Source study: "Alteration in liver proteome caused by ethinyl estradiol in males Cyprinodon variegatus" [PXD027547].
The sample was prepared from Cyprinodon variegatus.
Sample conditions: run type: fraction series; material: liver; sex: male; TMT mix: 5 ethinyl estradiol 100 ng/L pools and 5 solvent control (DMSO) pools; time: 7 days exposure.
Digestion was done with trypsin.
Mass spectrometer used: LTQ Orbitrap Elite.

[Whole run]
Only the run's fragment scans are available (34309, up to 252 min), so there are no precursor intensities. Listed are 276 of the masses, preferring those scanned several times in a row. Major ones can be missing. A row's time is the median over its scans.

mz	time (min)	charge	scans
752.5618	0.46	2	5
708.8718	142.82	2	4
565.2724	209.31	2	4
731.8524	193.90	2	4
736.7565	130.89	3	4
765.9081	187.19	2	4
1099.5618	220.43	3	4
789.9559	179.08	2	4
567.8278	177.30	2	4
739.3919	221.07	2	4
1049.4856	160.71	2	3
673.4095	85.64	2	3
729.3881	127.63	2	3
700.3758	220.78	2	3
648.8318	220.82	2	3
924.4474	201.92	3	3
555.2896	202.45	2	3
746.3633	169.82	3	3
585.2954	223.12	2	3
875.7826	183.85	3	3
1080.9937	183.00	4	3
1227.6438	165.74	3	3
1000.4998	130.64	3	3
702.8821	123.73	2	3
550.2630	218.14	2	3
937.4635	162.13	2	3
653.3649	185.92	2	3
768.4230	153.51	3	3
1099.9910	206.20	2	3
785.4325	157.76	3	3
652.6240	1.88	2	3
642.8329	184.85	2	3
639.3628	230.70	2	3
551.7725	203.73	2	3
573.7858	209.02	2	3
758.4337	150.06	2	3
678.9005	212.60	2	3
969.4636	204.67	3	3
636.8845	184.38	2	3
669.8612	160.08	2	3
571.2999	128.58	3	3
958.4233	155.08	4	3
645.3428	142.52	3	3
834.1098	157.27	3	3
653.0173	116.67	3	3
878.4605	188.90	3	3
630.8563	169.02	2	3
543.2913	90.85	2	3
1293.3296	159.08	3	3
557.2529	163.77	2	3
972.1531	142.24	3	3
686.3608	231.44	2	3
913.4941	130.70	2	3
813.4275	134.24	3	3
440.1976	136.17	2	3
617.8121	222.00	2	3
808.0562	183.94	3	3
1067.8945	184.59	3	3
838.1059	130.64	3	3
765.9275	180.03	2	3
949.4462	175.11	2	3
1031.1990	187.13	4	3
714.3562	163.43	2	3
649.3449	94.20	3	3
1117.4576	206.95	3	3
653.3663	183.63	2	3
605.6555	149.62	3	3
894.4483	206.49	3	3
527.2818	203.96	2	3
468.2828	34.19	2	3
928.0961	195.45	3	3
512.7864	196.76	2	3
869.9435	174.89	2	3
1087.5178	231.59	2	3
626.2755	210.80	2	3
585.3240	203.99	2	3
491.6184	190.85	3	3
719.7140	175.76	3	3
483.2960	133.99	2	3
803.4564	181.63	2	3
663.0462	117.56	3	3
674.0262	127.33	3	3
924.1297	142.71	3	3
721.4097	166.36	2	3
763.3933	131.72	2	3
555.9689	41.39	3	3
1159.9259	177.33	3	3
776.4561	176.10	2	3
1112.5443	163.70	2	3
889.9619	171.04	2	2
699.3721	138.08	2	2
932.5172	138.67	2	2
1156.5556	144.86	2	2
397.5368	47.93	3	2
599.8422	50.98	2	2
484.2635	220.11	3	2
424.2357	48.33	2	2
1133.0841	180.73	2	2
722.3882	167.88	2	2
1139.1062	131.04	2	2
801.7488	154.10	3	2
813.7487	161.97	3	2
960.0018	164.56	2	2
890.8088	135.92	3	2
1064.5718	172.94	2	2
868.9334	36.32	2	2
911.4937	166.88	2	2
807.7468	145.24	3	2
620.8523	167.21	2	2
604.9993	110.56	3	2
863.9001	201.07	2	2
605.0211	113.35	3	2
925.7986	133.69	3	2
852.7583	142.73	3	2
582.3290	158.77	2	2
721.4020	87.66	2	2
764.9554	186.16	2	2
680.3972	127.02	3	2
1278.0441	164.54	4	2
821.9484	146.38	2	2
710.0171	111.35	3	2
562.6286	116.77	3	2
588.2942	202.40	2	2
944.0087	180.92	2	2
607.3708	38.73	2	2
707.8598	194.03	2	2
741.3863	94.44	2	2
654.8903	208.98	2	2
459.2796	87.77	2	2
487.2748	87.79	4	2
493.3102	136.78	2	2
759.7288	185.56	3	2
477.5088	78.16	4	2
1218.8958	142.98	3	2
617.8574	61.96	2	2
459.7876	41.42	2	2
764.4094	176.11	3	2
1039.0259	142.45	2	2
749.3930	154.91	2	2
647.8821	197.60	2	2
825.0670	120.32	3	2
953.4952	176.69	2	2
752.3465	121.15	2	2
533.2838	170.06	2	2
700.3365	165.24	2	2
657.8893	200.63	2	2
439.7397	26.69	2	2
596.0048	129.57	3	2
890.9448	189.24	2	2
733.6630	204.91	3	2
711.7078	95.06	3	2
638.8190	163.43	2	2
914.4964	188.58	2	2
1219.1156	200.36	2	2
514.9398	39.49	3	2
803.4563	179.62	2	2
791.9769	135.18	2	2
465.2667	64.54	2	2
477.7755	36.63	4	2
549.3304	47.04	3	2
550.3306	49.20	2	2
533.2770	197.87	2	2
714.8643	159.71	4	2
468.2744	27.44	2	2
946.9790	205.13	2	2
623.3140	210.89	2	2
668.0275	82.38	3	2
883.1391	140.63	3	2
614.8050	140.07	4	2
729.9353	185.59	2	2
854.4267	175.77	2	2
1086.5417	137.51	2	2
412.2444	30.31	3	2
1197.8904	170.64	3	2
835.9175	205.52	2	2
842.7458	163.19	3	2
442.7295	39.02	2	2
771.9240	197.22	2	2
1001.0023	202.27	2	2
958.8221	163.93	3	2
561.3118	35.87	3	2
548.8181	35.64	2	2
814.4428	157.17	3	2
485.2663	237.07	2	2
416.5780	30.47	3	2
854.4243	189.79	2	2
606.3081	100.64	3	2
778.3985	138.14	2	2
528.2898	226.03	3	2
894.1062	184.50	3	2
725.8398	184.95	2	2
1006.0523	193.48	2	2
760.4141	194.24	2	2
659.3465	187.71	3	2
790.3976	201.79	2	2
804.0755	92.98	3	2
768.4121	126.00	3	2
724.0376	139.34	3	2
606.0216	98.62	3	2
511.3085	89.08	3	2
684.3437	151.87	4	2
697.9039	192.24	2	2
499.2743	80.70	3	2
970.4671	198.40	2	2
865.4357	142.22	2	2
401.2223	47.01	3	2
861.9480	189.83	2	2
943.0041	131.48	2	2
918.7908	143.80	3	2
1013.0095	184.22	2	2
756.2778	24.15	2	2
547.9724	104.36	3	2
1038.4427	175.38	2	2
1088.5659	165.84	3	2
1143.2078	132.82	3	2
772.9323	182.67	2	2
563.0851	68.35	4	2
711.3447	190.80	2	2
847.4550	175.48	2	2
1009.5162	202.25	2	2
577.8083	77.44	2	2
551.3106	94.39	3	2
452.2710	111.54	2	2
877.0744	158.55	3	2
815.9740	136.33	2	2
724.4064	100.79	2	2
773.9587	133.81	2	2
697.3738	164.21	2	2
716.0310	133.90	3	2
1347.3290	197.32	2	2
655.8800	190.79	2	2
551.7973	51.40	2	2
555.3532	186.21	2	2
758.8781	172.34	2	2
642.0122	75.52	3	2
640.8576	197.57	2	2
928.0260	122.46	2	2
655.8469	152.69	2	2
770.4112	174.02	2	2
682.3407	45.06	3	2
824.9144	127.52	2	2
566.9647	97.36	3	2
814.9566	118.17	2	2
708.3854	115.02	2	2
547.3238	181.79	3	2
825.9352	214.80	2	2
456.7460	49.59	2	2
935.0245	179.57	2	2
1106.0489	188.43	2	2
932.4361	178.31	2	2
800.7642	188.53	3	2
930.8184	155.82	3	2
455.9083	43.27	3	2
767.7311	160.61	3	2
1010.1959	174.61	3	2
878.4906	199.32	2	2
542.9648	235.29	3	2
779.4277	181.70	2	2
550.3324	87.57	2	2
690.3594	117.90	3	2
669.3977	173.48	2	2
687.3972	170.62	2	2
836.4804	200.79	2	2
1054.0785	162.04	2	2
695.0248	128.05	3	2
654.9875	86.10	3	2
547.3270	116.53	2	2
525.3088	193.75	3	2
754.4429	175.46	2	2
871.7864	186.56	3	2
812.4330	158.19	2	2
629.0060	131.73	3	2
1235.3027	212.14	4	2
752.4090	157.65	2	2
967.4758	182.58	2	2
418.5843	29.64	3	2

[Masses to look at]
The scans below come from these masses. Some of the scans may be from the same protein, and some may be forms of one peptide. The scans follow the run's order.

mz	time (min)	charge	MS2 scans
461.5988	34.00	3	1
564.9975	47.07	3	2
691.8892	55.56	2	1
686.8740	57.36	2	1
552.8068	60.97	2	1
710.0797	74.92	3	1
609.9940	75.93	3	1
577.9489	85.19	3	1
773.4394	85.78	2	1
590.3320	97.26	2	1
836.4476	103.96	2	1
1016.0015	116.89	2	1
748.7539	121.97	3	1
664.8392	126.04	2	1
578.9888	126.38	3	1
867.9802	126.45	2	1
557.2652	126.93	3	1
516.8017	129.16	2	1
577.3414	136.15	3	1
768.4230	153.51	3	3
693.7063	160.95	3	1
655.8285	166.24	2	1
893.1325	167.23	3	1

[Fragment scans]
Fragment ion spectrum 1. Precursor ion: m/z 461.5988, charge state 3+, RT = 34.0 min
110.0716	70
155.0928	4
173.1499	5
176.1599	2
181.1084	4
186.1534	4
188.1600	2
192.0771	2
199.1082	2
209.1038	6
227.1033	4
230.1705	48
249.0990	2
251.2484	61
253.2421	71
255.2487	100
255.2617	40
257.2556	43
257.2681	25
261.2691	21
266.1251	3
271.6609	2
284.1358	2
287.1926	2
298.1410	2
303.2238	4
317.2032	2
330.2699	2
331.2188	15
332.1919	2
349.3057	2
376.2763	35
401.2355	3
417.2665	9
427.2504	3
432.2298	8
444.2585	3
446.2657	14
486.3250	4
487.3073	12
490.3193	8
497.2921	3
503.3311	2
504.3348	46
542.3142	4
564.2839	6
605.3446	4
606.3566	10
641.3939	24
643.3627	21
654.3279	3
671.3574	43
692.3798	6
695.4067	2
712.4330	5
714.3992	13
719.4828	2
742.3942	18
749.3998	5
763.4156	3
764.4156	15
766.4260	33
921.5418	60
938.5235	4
Peak labels:
376.28,y1
504.33,y2
641.39,y3
712.43,y4
938.52,y6
331.22,b1
542.31,b3
671.36,b4
742.39,b5
486.33,y2-18
487.31,y2-17
695.41,y4-17
427.25,b2-18
654.33,b4-17
303.22,a1
417.27,a2
643.36,a4
714.40,a5
298.14,internal PEA
110.07,H immonium
230.17,cleaved tag
Proposed peptides:
1) (tmt)-TNPEAHQK(tmt), 99%

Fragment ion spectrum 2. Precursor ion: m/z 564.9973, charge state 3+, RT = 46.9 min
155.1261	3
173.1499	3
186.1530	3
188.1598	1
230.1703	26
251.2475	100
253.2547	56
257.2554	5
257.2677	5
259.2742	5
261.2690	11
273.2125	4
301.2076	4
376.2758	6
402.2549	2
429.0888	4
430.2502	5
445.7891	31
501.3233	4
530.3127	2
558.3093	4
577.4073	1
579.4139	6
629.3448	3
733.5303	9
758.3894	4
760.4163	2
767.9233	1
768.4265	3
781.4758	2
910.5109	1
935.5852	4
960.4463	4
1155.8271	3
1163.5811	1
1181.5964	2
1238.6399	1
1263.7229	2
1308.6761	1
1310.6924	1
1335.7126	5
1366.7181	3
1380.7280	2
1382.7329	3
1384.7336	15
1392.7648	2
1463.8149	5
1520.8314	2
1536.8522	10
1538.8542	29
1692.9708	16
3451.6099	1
Peak labels:
376.28,y1
733.53,y2
935.59,y4
1263.72,y7
1392.76,y8
301.21,b1
430.25,b2
558.31,b3
629.34,b4
758.39,b5
960.45,b7
273.21,a1
402.25,a2
530.31,a3
1692.97,precursor
230.17,cleaved tag
Proposed peptides:
1) (tmt)-AEQAESDK(tmt)K(tmt), 90%

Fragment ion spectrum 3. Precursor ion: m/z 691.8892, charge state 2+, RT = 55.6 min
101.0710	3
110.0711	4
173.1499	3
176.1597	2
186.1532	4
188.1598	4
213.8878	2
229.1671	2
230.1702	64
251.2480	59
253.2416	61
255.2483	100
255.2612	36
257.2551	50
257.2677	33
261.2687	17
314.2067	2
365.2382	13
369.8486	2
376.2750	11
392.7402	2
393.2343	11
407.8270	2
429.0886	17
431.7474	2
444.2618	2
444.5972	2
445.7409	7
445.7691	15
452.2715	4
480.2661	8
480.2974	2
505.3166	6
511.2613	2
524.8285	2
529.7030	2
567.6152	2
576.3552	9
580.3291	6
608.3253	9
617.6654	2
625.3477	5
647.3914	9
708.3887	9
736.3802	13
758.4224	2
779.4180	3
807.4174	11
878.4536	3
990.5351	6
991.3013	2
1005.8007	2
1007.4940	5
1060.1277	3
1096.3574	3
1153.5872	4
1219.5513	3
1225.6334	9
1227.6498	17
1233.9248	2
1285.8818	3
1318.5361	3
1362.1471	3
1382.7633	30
Peak labels:
376.28,y1
505.32,y2
576.36,y3
647.39,y4
990.54,y7
393.23,b1
480.27,b2
608.33,b3
736.38,b4
807.42,b5
878.45,b6
1007.49,b7
758.42,y5-17
365.24,a1
452.27,a2
580.33,a3
708.39,a4
779.42,a5
1382.76,precursor
101.07,Q immonium
230.17,cleaved tag
Proposed peptides:
1) (tmt)-YSQQAAEK(tmt), 99%

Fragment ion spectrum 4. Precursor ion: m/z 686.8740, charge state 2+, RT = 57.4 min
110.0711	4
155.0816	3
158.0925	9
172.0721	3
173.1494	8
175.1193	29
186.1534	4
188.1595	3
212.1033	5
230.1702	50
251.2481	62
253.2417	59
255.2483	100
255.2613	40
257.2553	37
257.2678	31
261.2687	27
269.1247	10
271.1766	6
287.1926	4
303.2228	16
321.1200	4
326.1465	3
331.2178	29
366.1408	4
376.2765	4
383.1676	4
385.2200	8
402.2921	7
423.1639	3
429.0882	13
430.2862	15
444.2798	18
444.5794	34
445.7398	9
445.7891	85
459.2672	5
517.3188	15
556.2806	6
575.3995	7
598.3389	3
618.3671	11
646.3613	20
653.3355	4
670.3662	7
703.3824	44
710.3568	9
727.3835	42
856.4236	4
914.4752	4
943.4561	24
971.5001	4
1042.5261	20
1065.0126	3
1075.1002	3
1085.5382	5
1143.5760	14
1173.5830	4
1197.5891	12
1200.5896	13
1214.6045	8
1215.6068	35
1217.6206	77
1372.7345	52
Peak labels:
175.12,y1
459.27,y4
670.37,y6
727.38,y7
856.42,y8
943.46,y9
1042.53,y10
331.22,b1
430.29,b2
517.32,b3
646.36,b4
703.38,b5
914.48,b7
971.50,b8
1085.54,b9
158.09,y1-17
271.18,y2-17
385.22,y3-17
556.28,y5-17
653.34,y6-17
710.36,y7-17
303.22,a1
402.29,a2
618.37,a4
1372.73,precursor
269.12,internal GPN
326.15,internal GPNG
383.17,internal PNGN
230.17,cleaved tag
Proposed peptides:
1) (tmt)-TVSEGPNGNLR, 99%

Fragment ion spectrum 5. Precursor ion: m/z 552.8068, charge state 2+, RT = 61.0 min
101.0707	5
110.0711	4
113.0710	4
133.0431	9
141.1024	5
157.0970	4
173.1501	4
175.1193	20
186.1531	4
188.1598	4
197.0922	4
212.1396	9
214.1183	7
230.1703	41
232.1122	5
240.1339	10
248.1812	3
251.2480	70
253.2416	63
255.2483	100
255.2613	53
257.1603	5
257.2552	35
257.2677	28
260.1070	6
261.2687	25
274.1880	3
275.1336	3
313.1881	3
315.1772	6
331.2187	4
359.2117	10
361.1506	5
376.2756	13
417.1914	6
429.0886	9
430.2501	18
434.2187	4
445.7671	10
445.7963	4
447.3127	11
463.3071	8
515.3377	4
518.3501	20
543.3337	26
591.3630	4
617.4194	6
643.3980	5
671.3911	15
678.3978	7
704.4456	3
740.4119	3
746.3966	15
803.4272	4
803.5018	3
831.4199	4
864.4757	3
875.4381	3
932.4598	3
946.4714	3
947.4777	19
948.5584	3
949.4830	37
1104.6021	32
Peak labels:
175.12,y1
274.19,y2
434.22,y3
746.40,y6
359.21,b1
430.25,b2
543.33,b3
671.39,b4
831.42,b5
257.16,y2-17
417.19,y3-17
331.22,a1
515.34,a3
643.40,a4
803.43,a5
1104.60,precursor
101.07,Q immonium
133.04,C(cam) immonium
230.17,cleaved tag
Proposed peptides:
1) (tmt)-EALQC(cam)VR, 80%

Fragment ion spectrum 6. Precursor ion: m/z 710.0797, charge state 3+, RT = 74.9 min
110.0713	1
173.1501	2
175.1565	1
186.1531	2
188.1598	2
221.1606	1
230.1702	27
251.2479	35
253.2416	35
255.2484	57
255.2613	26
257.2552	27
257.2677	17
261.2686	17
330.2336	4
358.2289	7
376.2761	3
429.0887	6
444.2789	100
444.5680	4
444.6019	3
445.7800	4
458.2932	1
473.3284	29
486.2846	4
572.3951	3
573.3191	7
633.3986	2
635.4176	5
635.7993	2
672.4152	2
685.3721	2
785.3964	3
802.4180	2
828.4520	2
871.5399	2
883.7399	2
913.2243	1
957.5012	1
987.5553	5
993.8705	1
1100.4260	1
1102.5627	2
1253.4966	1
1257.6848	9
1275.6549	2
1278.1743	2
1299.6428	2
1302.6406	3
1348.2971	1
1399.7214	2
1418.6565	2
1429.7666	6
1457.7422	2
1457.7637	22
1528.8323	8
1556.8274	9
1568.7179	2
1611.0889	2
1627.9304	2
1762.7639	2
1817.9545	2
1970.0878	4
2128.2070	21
Peak labels:
376.28,y1
473.33,y2
572.40,y3
871.54,y6
672.42,y8^2
358.23,b1
486.28,b2
573.32,b3
785.40,b5
1257.68,b7
1457.76,b9
1556.83,b10
828.45,b11^2
330.23,a1
458.29,a2
1429.77,a9
1528.83,a10
2128.21,precursor
230.17,cleaved tag
Proposed peptides:
1) (tmt)-QQSPDK(tmt)DAEVVPK(tmt), 99%

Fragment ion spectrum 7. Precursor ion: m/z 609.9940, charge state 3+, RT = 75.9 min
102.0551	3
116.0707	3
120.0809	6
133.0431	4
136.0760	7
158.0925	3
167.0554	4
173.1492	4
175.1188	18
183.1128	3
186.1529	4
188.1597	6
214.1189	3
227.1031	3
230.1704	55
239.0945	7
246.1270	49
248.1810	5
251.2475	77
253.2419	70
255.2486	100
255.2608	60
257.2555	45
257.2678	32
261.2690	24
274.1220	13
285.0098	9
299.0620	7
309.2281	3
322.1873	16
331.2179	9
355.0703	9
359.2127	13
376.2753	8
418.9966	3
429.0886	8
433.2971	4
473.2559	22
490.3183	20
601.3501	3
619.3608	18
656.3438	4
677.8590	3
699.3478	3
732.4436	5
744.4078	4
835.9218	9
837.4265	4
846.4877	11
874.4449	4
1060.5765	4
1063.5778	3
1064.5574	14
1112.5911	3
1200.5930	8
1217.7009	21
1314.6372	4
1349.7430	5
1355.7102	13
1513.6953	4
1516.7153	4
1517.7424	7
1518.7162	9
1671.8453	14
Peak labels:
175.12,y1
322.19,y2
1355.71,y9
359.21,b1
473.26,b2
699.35,b4
158.09,y1-17
1112.59,y7-17
331.22,a1
102.06,E immonium
120.08,F immonium
136.08,Y immonium
230.17,cleaved tag
Proposed peptides:
1) (tmt)-ENPETGK(tmt)YEFR, 90%

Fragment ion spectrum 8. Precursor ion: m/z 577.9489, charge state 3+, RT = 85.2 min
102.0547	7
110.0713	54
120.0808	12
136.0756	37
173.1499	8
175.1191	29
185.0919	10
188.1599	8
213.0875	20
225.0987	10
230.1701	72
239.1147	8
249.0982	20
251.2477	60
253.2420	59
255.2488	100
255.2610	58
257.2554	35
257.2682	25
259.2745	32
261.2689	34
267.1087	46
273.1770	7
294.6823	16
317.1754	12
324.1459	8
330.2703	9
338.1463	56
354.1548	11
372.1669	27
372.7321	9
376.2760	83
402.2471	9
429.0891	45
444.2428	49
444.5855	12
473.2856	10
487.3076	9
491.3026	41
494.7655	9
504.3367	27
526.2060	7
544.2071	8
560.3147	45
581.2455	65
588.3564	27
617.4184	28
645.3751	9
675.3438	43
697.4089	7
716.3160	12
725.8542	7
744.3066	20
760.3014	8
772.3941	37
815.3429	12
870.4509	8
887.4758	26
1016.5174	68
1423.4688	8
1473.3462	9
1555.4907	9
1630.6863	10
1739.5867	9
Peak labels:
376.28,y1
491.30,y2
588.36,y3
294.68,y3^2
645.38,y4
494.77,y8^2
267.11,b2
338.15,b3
581.25,b5
744.31,b6
815.34,b7
473.29,y2-18
249.10,b2-18
102.05,a1
239.11,a2
716.32,a6
110.07,H immonium
136.08,Y immonium
230.17,cleaved tag
Proposed peptides:
1) (ac)-SHAWGYAASNGPDK(tmt), 99%

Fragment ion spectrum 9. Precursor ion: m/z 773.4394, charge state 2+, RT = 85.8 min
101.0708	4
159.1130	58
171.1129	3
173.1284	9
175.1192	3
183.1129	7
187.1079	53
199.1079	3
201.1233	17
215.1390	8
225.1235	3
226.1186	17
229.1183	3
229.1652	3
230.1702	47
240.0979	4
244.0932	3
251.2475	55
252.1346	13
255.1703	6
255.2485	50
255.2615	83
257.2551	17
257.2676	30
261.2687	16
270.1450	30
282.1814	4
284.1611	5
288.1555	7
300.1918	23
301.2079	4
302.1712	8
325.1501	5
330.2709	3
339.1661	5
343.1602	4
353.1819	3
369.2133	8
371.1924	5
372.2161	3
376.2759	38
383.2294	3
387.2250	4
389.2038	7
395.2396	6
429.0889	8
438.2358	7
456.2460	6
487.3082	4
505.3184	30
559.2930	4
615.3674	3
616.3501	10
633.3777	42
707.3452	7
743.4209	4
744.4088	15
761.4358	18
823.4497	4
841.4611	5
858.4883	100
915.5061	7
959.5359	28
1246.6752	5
Peak labels:
376.28,y1
505.32,y2
633.38,y3
761.44,y4
858.49,y5
959.54,y6
1246.68,y9
187.11,b2
300.19,b3
387.23,b4
487.31,y2-18
615.37,y3-18
616.35,y3-17
743.42,y4-18
744.41,y4-17
841.46,y5-17
282.18,b3-18
369.21,b4-18
456.25,b5-18
159.11,a2
171.11,internal TP-28
173.13,internal IS-28
183.11,internal IS-18
199.11,internal TP
201.12,internal IS
215.14,internal IT
226.12,internal PQ
270.15,internal ISS-18
284.16,internal SIT-18
288.16,internal ISS
302.17,internal SIT
389.20,internal SSIT
101.07,Q immonium
230.17,cleaved tag
Proposed peptides:
1) SVISSITPQQEK(tmt), 99%

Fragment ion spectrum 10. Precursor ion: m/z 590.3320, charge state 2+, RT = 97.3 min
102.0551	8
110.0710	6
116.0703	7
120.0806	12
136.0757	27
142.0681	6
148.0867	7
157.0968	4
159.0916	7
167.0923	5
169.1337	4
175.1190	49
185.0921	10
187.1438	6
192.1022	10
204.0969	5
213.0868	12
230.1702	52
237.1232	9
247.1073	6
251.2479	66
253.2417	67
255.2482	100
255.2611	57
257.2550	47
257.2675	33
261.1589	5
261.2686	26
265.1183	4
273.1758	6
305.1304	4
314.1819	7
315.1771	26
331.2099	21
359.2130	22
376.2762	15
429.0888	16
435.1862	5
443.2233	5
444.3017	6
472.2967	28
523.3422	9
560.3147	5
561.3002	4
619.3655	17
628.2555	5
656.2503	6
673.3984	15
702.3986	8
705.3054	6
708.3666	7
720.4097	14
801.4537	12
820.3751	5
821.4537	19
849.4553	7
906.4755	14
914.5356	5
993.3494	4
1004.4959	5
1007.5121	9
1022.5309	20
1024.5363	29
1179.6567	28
Peak labels:
175.12,y1
331.21,y3
561.30,y5
708.37,y6
821.45,y7
359.21,b1
472.30,b2
619.37,b3
720.41,b4
849.46,b5
906.48,b6
314.18,y3-17
443.22,y4-17
702.40,b4-18
444.30,a2
1179.66,precursor
435.19,internal FTEG
102.06,E immonium
120.08,F immonium
230.17,cleaved tag
Proposed peptides:
1) (tmt)-ELFTEGVR, 99%

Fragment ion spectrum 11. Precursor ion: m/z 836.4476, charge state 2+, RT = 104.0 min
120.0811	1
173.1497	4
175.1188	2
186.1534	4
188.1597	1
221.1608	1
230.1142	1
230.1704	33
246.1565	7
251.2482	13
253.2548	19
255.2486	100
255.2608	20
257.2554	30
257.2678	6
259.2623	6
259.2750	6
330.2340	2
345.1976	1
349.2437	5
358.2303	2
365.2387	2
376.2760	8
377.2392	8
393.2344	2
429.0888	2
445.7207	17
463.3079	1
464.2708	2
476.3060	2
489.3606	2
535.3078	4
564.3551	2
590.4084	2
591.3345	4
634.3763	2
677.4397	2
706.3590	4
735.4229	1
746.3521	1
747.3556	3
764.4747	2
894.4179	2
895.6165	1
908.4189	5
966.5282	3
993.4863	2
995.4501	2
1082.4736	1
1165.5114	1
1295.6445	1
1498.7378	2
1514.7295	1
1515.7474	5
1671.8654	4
Peak labels:
376.28,y1
489.36,y2
590.41,y3
677.44,y4
764.47,y5
966.53,y7
1295.64,y10
377.24,b1
476.31,b2
591.33,b3
706.36,b4
908.42,b6
995.45,b7
1082.47,b8
1165.51,b9-18
349.24,a1
120.08,F immonium
230.17,cleaved tag
Proposed peptides:
1) (tmt)-FVDDSDSSTLK(tmt), 90%

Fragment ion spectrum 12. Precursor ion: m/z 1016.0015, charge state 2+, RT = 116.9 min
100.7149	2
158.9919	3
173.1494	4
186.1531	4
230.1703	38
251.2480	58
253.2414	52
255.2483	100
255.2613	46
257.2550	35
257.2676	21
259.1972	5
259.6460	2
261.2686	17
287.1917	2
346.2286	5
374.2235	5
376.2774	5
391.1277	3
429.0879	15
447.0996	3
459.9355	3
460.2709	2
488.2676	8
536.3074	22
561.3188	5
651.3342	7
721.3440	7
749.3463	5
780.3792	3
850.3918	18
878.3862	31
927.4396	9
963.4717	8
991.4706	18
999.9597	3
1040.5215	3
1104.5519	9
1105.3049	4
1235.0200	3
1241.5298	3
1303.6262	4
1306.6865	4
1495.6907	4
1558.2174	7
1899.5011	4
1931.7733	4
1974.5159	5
Peak labels:
376.28,y1
536.31,y2
651.33,y3
780.38,y4
927.44,y5
1040.52,y6
287.19,b1
374.22,b2
488.27,b3
749.35,b5
878.39,b6
991.47,b7
1104.55,b8
1495.69,b11
259.20,a1
346.23,a2
460.27,a3
850.39,a6
963.47,a7
391.13,internal TC(cam)E
230.17,cleaved tag
Proposed peptides:
1) (tmt)-GSNTC(cam)ELIFEDC(cam)K(tmt), 99%

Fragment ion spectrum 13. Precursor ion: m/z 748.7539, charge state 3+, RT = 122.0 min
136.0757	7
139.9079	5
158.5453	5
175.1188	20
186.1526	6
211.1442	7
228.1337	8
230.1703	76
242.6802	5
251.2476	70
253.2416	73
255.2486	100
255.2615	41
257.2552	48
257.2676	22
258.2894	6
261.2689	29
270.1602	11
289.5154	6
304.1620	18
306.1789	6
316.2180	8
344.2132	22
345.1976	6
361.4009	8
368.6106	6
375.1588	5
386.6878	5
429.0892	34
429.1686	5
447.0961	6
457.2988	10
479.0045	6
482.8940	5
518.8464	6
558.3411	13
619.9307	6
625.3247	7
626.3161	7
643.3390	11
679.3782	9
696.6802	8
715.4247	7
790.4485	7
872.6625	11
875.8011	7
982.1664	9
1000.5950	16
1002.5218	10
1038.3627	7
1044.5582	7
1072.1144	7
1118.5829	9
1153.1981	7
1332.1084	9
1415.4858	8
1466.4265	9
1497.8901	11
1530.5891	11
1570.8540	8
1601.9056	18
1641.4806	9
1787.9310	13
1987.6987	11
Peak labels:
175.12,y1
304.16,y2
643.34,y5
1000.60,y6
679.38,y9^2
1787.93,y13
344.21,b1
457.30,b2
558.34,b3
1002.52,b7
1601.91,b10
625.32,y5-18
626.32,y5-17
316.22,a1
230.17,cleaved tag
Proposed peptides:
1) (tmt)-NLTLSEDLEK(tmt)PLEER, 99%

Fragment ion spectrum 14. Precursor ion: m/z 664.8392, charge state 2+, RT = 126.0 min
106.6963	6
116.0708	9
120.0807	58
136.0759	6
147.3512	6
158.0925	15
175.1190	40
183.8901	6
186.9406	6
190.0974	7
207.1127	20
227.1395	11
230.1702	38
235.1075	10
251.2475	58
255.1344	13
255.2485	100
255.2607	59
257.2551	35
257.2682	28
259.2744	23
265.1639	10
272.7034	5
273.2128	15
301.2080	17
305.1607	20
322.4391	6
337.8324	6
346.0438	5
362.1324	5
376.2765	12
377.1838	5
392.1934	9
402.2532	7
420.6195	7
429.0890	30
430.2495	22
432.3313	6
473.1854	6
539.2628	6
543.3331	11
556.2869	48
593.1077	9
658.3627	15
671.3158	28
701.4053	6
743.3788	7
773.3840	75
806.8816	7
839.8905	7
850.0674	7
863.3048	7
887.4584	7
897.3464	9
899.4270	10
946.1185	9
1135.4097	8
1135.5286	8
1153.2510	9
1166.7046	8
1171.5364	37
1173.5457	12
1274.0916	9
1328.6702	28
Peak labels:
175.12,y1
556.29,y4
671.32,y5
899.43,y7
301.21,b1
430.25,b2
543.33,b3
658.36,b4
773.38,b5
158.09,y1-17
305.16,y2-17
392.19,y3-17
539.26,y4-17
273.21,a1
402.25,a2
1328.67,precursor
473.19,internal ELDD
120.08,F immonium
230.17,cleaved tag
Proposed peptides:
1) (tmt)-AELDDFSFR, 99%

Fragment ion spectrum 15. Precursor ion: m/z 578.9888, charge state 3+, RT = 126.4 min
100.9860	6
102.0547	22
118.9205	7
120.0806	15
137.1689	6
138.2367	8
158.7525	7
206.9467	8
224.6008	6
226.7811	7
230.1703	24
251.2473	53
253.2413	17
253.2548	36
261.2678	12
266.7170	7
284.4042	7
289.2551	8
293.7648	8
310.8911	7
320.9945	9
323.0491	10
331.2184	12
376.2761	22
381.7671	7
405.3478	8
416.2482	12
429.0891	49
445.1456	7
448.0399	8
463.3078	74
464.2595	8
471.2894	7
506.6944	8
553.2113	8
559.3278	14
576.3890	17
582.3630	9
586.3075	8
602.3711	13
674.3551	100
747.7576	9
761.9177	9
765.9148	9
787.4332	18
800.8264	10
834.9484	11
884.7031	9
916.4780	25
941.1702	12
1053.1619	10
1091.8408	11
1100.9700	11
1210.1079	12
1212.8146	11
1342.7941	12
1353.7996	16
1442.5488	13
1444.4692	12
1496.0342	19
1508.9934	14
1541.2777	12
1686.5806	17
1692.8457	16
Peak labels:
376.28,y1
463.31,y2
576.39,y3
331.22,b1
559.33,b3
674.36,b4
787.43,b5
916.48,b6
102.05,E immonium
230.17,cleaved tag
Proposed peptides:
1) (tmt)-TIDDLEENLSK(tmt), 99%

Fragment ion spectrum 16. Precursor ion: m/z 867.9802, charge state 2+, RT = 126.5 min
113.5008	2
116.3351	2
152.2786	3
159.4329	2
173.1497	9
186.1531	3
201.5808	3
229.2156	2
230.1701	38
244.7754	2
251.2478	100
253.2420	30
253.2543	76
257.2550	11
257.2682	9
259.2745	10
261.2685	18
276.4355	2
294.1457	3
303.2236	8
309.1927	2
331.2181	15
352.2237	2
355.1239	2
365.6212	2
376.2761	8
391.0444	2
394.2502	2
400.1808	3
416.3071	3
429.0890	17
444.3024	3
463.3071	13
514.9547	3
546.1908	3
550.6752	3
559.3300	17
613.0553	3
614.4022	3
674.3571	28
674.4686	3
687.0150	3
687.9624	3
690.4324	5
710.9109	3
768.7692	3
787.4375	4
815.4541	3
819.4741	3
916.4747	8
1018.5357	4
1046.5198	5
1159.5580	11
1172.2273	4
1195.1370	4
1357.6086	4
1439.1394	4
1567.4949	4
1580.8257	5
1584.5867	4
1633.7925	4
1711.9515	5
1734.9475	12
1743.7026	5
Same neutral mass as scan 15, at another charge and at about the same time. The peaks in common include that scan's b1, b3, b4, b5, b6, y1 and y2.
Peak labels:
376.28,y1
463.31,y2
690.43,y4
819.47,y5
331.22,b1
444.30,b2
559.33,b3
674.36,b4
787.44,b5
916.47,b6
1159.56,b8
303.22,a1
416.31,a2
1734.95,precursor
230.17,cleaved tag
Proposed peptides:
1) (tmt)-TIDDLEENLSK(tmt), 99%

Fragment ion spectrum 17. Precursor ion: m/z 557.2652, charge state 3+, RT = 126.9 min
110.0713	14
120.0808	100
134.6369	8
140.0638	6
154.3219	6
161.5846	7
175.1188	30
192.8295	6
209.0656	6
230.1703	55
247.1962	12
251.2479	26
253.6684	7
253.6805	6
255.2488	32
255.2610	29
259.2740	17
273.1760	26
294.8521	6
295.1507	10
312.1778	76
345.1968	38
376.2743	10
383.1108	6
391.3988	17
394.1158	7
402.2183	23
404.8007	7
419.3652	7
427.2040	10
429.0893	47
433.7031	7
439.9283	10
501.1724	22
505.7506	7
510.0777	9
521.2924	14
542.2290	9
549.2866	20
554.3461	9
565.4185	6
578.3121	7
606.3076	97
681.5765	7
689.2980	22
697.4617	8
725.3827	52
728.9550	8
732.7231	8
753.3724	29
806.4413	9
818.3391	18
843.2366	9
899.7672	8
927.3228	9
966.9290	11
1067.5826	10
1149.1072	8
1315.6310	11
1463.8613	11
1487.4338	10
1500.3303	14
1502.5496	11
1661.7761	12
Peak labels:
175.12,y1
312.18,y2
427.20,y3
542.23,y4
689.30,y5
818.34,y6
345.20,b1
402.22,b2
549.29,b3
606.31,b4
753.37,b5
295.15,y2-17
521.29,a3
578.31,a4
725.38,a5
110.07,H immonium
120.08,F immonium
230.17,cleaved tag
Proposed peptides:
1) (tmt)-N(deam)GFGFVEFDDHR, 99%

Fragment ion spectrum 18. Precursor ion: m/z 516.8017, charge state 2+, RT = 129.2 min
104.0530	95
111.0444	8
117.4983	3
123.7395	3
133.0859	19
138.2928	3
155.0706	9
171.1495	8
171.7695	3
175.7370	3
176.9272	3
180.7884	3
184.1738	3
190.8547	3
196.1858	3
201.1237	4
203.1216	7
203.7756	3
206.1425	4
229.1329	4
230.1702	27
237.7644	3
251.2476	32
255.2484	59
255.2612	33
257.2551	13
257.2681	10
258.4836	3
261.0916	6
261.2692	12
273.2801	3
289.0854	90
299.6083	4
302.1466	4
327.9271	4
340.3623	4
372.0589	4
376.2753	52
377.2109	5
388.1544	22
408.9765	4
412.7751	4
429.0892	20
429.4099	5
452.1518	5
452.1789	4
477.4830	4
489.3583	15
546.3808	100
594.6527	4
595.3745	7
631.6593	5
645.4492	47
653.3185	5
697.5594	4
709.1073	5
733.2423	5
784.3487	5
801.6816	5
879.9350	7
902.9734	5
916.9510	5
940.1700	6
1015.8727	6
Peak labels:
376.28,y1
489.36,y2
546.38,y3
645.45,y4
388.15,b3
104.05,M immonium
230.17,cleaved tag
Proposed peptides:
1) (ac)-M(ox)PTVGIK(tmt), 98%

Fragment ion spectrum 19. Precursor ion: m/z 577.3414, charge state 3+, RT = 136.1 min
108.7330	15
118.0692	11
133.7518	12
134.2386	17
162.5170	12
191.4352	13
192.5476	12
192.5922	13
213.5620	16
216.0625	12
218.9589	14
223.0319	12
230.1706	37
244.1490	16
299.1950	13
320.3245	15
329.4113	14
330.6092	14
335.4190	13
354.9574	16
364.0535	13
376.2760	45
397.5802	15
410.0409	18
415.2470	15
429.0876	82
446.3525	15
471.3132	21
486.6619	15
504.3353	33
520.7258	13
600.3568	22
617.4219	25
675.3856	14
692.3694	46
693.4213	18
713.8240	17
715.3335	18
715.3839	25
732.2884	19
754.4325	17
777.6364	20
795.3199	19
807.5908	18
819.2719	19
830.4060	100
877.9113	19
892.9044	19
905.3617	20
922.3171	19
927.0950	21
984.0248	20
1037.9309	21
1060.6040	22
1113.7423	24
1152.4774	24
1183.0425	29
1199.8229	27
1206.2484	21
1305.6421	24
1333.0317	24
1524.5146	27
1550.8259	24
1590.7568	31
Peak labels:
376.28,y1
504.34,y2
617.42,y3
471.31,b2
600.36,b3
715.38,b4
830.41,b5
230.17,cleaved tag
Proposed peptides:
1) (tmt)-QLEDDLVALQK(tmt), 99%

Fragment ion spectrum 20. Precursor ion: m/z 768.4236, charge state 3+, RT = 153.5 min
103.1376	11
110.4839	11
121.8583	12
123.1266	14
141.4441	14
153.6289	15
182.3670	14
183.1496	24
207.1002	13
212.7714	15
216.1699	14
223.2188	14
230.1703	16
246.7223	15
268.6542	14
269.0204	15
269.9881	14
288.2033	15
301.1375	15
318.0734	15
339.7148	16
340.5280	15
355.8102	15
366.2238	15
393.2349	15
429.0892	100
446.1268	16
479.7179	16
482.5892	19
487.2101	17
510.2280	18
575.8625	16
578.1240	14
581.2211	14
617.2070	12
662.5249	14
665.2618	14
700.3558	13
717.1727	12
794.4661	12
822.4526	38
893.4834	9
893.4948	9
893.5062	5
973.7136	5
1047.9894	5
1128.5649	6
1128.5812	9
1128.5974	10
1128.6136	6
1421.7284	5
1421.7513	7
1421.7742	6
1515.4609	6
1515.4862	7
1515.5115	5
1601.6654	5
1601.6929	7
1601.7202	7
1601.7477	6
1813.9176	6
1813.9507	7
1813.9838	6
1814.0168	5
Peak labels:
288.20,y2
1128.60,y10
393.23,b1
822.45,b5
893.49,b6
794.47,a5
230.17,cleaved tag
Proposed peptides:
1) (tmt)-YLTSQAAPLPLTAAEEELR via the M+1 peak, 55%

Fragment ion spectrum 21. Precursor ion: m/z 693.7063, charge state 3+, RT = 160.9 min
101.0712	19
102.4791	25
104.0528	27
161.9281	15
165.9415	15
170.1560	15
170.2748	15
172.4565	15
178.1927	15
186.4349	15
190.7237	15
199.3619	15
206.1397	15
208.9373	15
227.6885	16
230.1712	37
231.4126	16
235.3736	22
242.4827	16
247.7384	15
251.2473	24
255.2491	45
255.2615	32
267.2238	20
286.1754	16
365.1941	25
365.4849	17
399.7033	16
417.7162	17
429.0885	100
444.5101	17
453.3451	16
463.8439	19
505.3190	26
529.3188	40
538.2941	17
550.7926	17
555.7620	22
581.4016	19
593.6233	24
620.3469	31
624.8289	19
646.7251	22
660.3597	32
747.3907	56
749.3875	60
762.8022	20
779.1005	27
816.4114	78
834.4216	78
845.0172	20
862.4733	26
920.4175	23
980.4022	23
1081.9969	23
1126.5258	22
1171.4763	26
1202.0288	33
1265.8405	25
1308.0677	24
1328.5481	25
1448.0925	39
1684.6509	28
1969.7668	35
Peak labels:
505.32,y2
620.35,y3
749.39,y4
862.47,y5
529.32,b3
660.36,b4
747.39,b5
834.42,b6
816.41,b6-18
101.07,Q immonium
104.05,M immonium
230.17,cleaved tag
Proposed peptides:
1) (tmt)-DIAMSSLAQAIEDEK(tmt), 99%

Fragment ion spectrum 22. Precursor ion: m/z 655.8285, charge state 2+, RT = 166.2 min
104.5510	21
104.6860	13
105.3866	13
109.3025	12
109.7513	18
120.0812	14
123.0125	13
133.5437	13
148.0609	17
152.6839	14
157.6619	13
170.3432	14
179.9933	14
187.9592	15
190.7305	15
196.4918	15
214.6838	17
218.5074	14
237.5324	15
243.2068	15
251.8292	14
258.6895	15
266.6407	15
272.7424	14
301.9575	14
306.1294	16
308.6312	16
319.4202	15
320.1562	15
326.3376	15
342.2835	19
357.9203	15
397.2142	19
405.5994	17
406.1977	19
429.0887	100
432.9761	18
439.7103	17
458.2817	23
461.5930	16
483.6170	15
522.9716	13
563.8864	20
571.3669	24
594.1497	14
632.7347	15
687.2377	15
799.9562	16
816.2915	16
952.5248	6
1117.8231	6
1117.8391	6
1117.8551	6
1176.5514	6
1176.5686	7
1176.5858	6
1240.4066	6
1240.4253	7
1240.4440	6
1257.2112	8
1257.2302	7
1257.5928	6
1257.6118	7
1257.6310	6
Peak labels: no ion series assigned
Proposed peptides: no reliable match

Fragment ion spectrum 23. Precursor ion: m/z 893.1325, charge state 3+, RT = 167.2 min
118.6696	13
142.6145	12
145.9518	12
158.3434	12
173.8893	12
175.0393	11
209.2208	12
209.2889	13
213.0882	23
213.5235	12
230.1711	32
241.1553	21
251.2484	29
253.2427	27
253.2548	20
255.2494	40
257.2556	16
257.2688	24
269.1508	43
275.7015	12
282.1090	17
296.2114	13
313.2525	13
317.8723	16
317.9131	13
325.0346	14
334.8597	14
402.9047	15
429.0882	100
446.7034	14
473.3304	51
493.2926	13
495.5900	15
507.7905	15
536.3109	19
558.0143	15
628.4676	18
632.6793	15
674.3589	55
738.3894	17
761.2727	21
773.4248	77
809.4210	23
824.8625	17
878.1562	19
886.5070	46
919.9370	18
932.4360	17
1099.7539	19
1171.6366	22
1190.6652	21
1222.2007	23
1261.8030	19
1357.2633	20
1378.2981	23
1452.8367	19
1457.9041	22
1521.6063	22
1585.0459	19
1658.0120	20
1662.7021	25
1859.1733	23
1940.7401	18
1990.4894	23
Peak labels:
536.31,y2
738.39,y4
809.42,y5
674.36,b4
773.42,b5
886.51,b6
1171.64,b9
230.17,cleaved tag
Proposed peptides:
1) (tmt)-TEVDVIVADVGEPDSLAAMC(cam)K(tmt), 90%

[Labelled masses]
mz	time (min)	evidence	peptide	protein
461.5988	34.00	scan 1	(tmt)-TNPEAHQK(tmt)	Isovaleryl-CoA dehydrogenase, mitochondrial (A0A3Q2E138)
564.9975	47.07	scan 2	(tmt)-AEQAESDK(tmt)K(tmt)	TPM1
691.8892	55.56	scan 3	(tmt)-YSQQAAEK(tmt)	Saccharopine dehydrogenase-like oxidoreductase (A0A3Q2GFU3)
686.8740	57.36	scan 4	(tmt)-TVSEGPNGNLR	Saccharopine dehydrogenase-like oxidoreductase (A0A3Q2GFU3)
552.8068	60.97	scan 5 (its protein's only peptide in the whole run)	(tmt)-EALQC(cam)VR (uncertain)	Eukaryotic translation initiation factor 4 gamma 1 (A0A3Q2DMG8), if the peptide is right (rests on one peptide)
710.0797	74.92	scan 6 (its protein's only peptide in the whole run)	(tmt)-QQSPDK(tmt)DAEVVPK(tmt)	Large ribosomal subunit protein uL10m (A0A3Q2CXA0) (rests on one peptide)
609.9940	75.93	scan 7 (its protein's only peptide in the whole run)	(tmt)-ENPETGK(tmt)YEFR	Mitochondrial import inner membrane translocase subunit Tim21 (A0A3Q2DVZ9) (rests on one peptide)
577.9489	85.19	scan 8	(ac)-SHAWGYAASNGPDK(tmt)	Carbonic anhydrase (A0A3Q2G2H2)
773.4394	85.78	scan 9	SVISSITPQQEK(tmt)	ATP synthase subunit b (A0A3Q2CIH7)
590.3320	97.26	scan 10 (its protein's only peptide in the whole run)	(tmt)-ELFTEGVR	Pre-rRNA-processing protein TSR2 homolog (A0A3Q2DLG5) (rests on one peptide)
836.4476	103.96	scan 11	(tmt)-FVDDSDSSTLK(tmt)	Carbonic anhydrase (A0A3Q2G2H2)
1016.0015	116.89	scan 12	(tmt)-GSNTC(cam)ELIFEDC(cam)K(tmt)	Isovaleryl-CoA dehydrogenase, mitochondrial (A0A3Q2E138)
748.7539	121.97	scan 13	(tmt)-NLTLSEDLEK(tmt)PLEER	Eukaryotic translation initiation factor 5 (A0A3Q2DBN1)
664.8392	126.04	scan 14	(tmt)-AELDDFSFR	Non-POU domain containing, octamer-binding (A0A3Q2CCZ7)
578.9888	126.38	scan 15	(tmt)-TIDDLEENLSK(tmt)	TPM1
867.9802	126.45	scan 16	(tmt)-TIDDLEENLSK(tmt)	TPM1
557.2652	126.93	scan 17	(tmt)-N(deam)GFGFVEFDDHR	Serine and arginine rich splicing factor 5a (A0A3Q2GM83)
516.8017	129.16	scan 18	(ac)-M(ox)PTVGIK(tmt)	Phenylalanine--tRNA ligase beta subunit (A0A3Q2EDM5)
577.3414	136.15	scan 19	(tmt)-QLEDDLVALQK(tmt)	TPM1
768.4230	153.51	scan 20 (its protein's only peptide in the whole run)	(tmt)-YLTSQAAPLPLTAAEEELR via the M+1 peak (uncertain)	Twinfilin-1 (A0A3Q2CA76), if the peptide is right (rests on one peptide)
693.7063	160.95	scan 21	(tmt)-DIAMSSLAQAIEDEK(tmt)	ATP synthase subunit b (A0A3Q2CIH7)
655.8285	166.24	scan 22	unassigned	-
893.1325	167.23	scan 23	(tmt)-TEVDVIVADVGEPDSLAAMC(cam)K(tmt)	Saccharopine dehydrogenase-like oxidoreductase (A0A3Q2GFU3)

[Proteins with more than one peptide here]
- Scans 1 and 12: 2 peptides of Isovaleryl-CoA dehydrogenase, mitochondrial (A0A3Q2E138). These scans cover residues 215-222 and 249-261 of its 425 residues.
- Scans 2, 15, 16 and 19: 3 peptides of Alpha-tropomyosin (TPM1, A0A3Q2D5Z1). These scans cover residues 22-30, 38-48 and 252-262 of its 284 residues.
- Scans 3, 4 and 23: 3 peptides of Saccharopine dehydrogenase-like oxidoreductase (A0A3Q2GFU3). These scans cover residues 34-44, 73-93 and 140-147 of its 424 residues.
- Scans 8 and 11: 2 peptides of Carbonic anhydrase (A0A3Q2G2H2). These scans cover residues 2-15 and 70-80 of its 260 residues.
- Scans 9 and 21: 2 peptides of ATP synthase subunit b (A0A3Q2CIH7). These scans cover residues 136-150 and 218-229 of its 252 residues.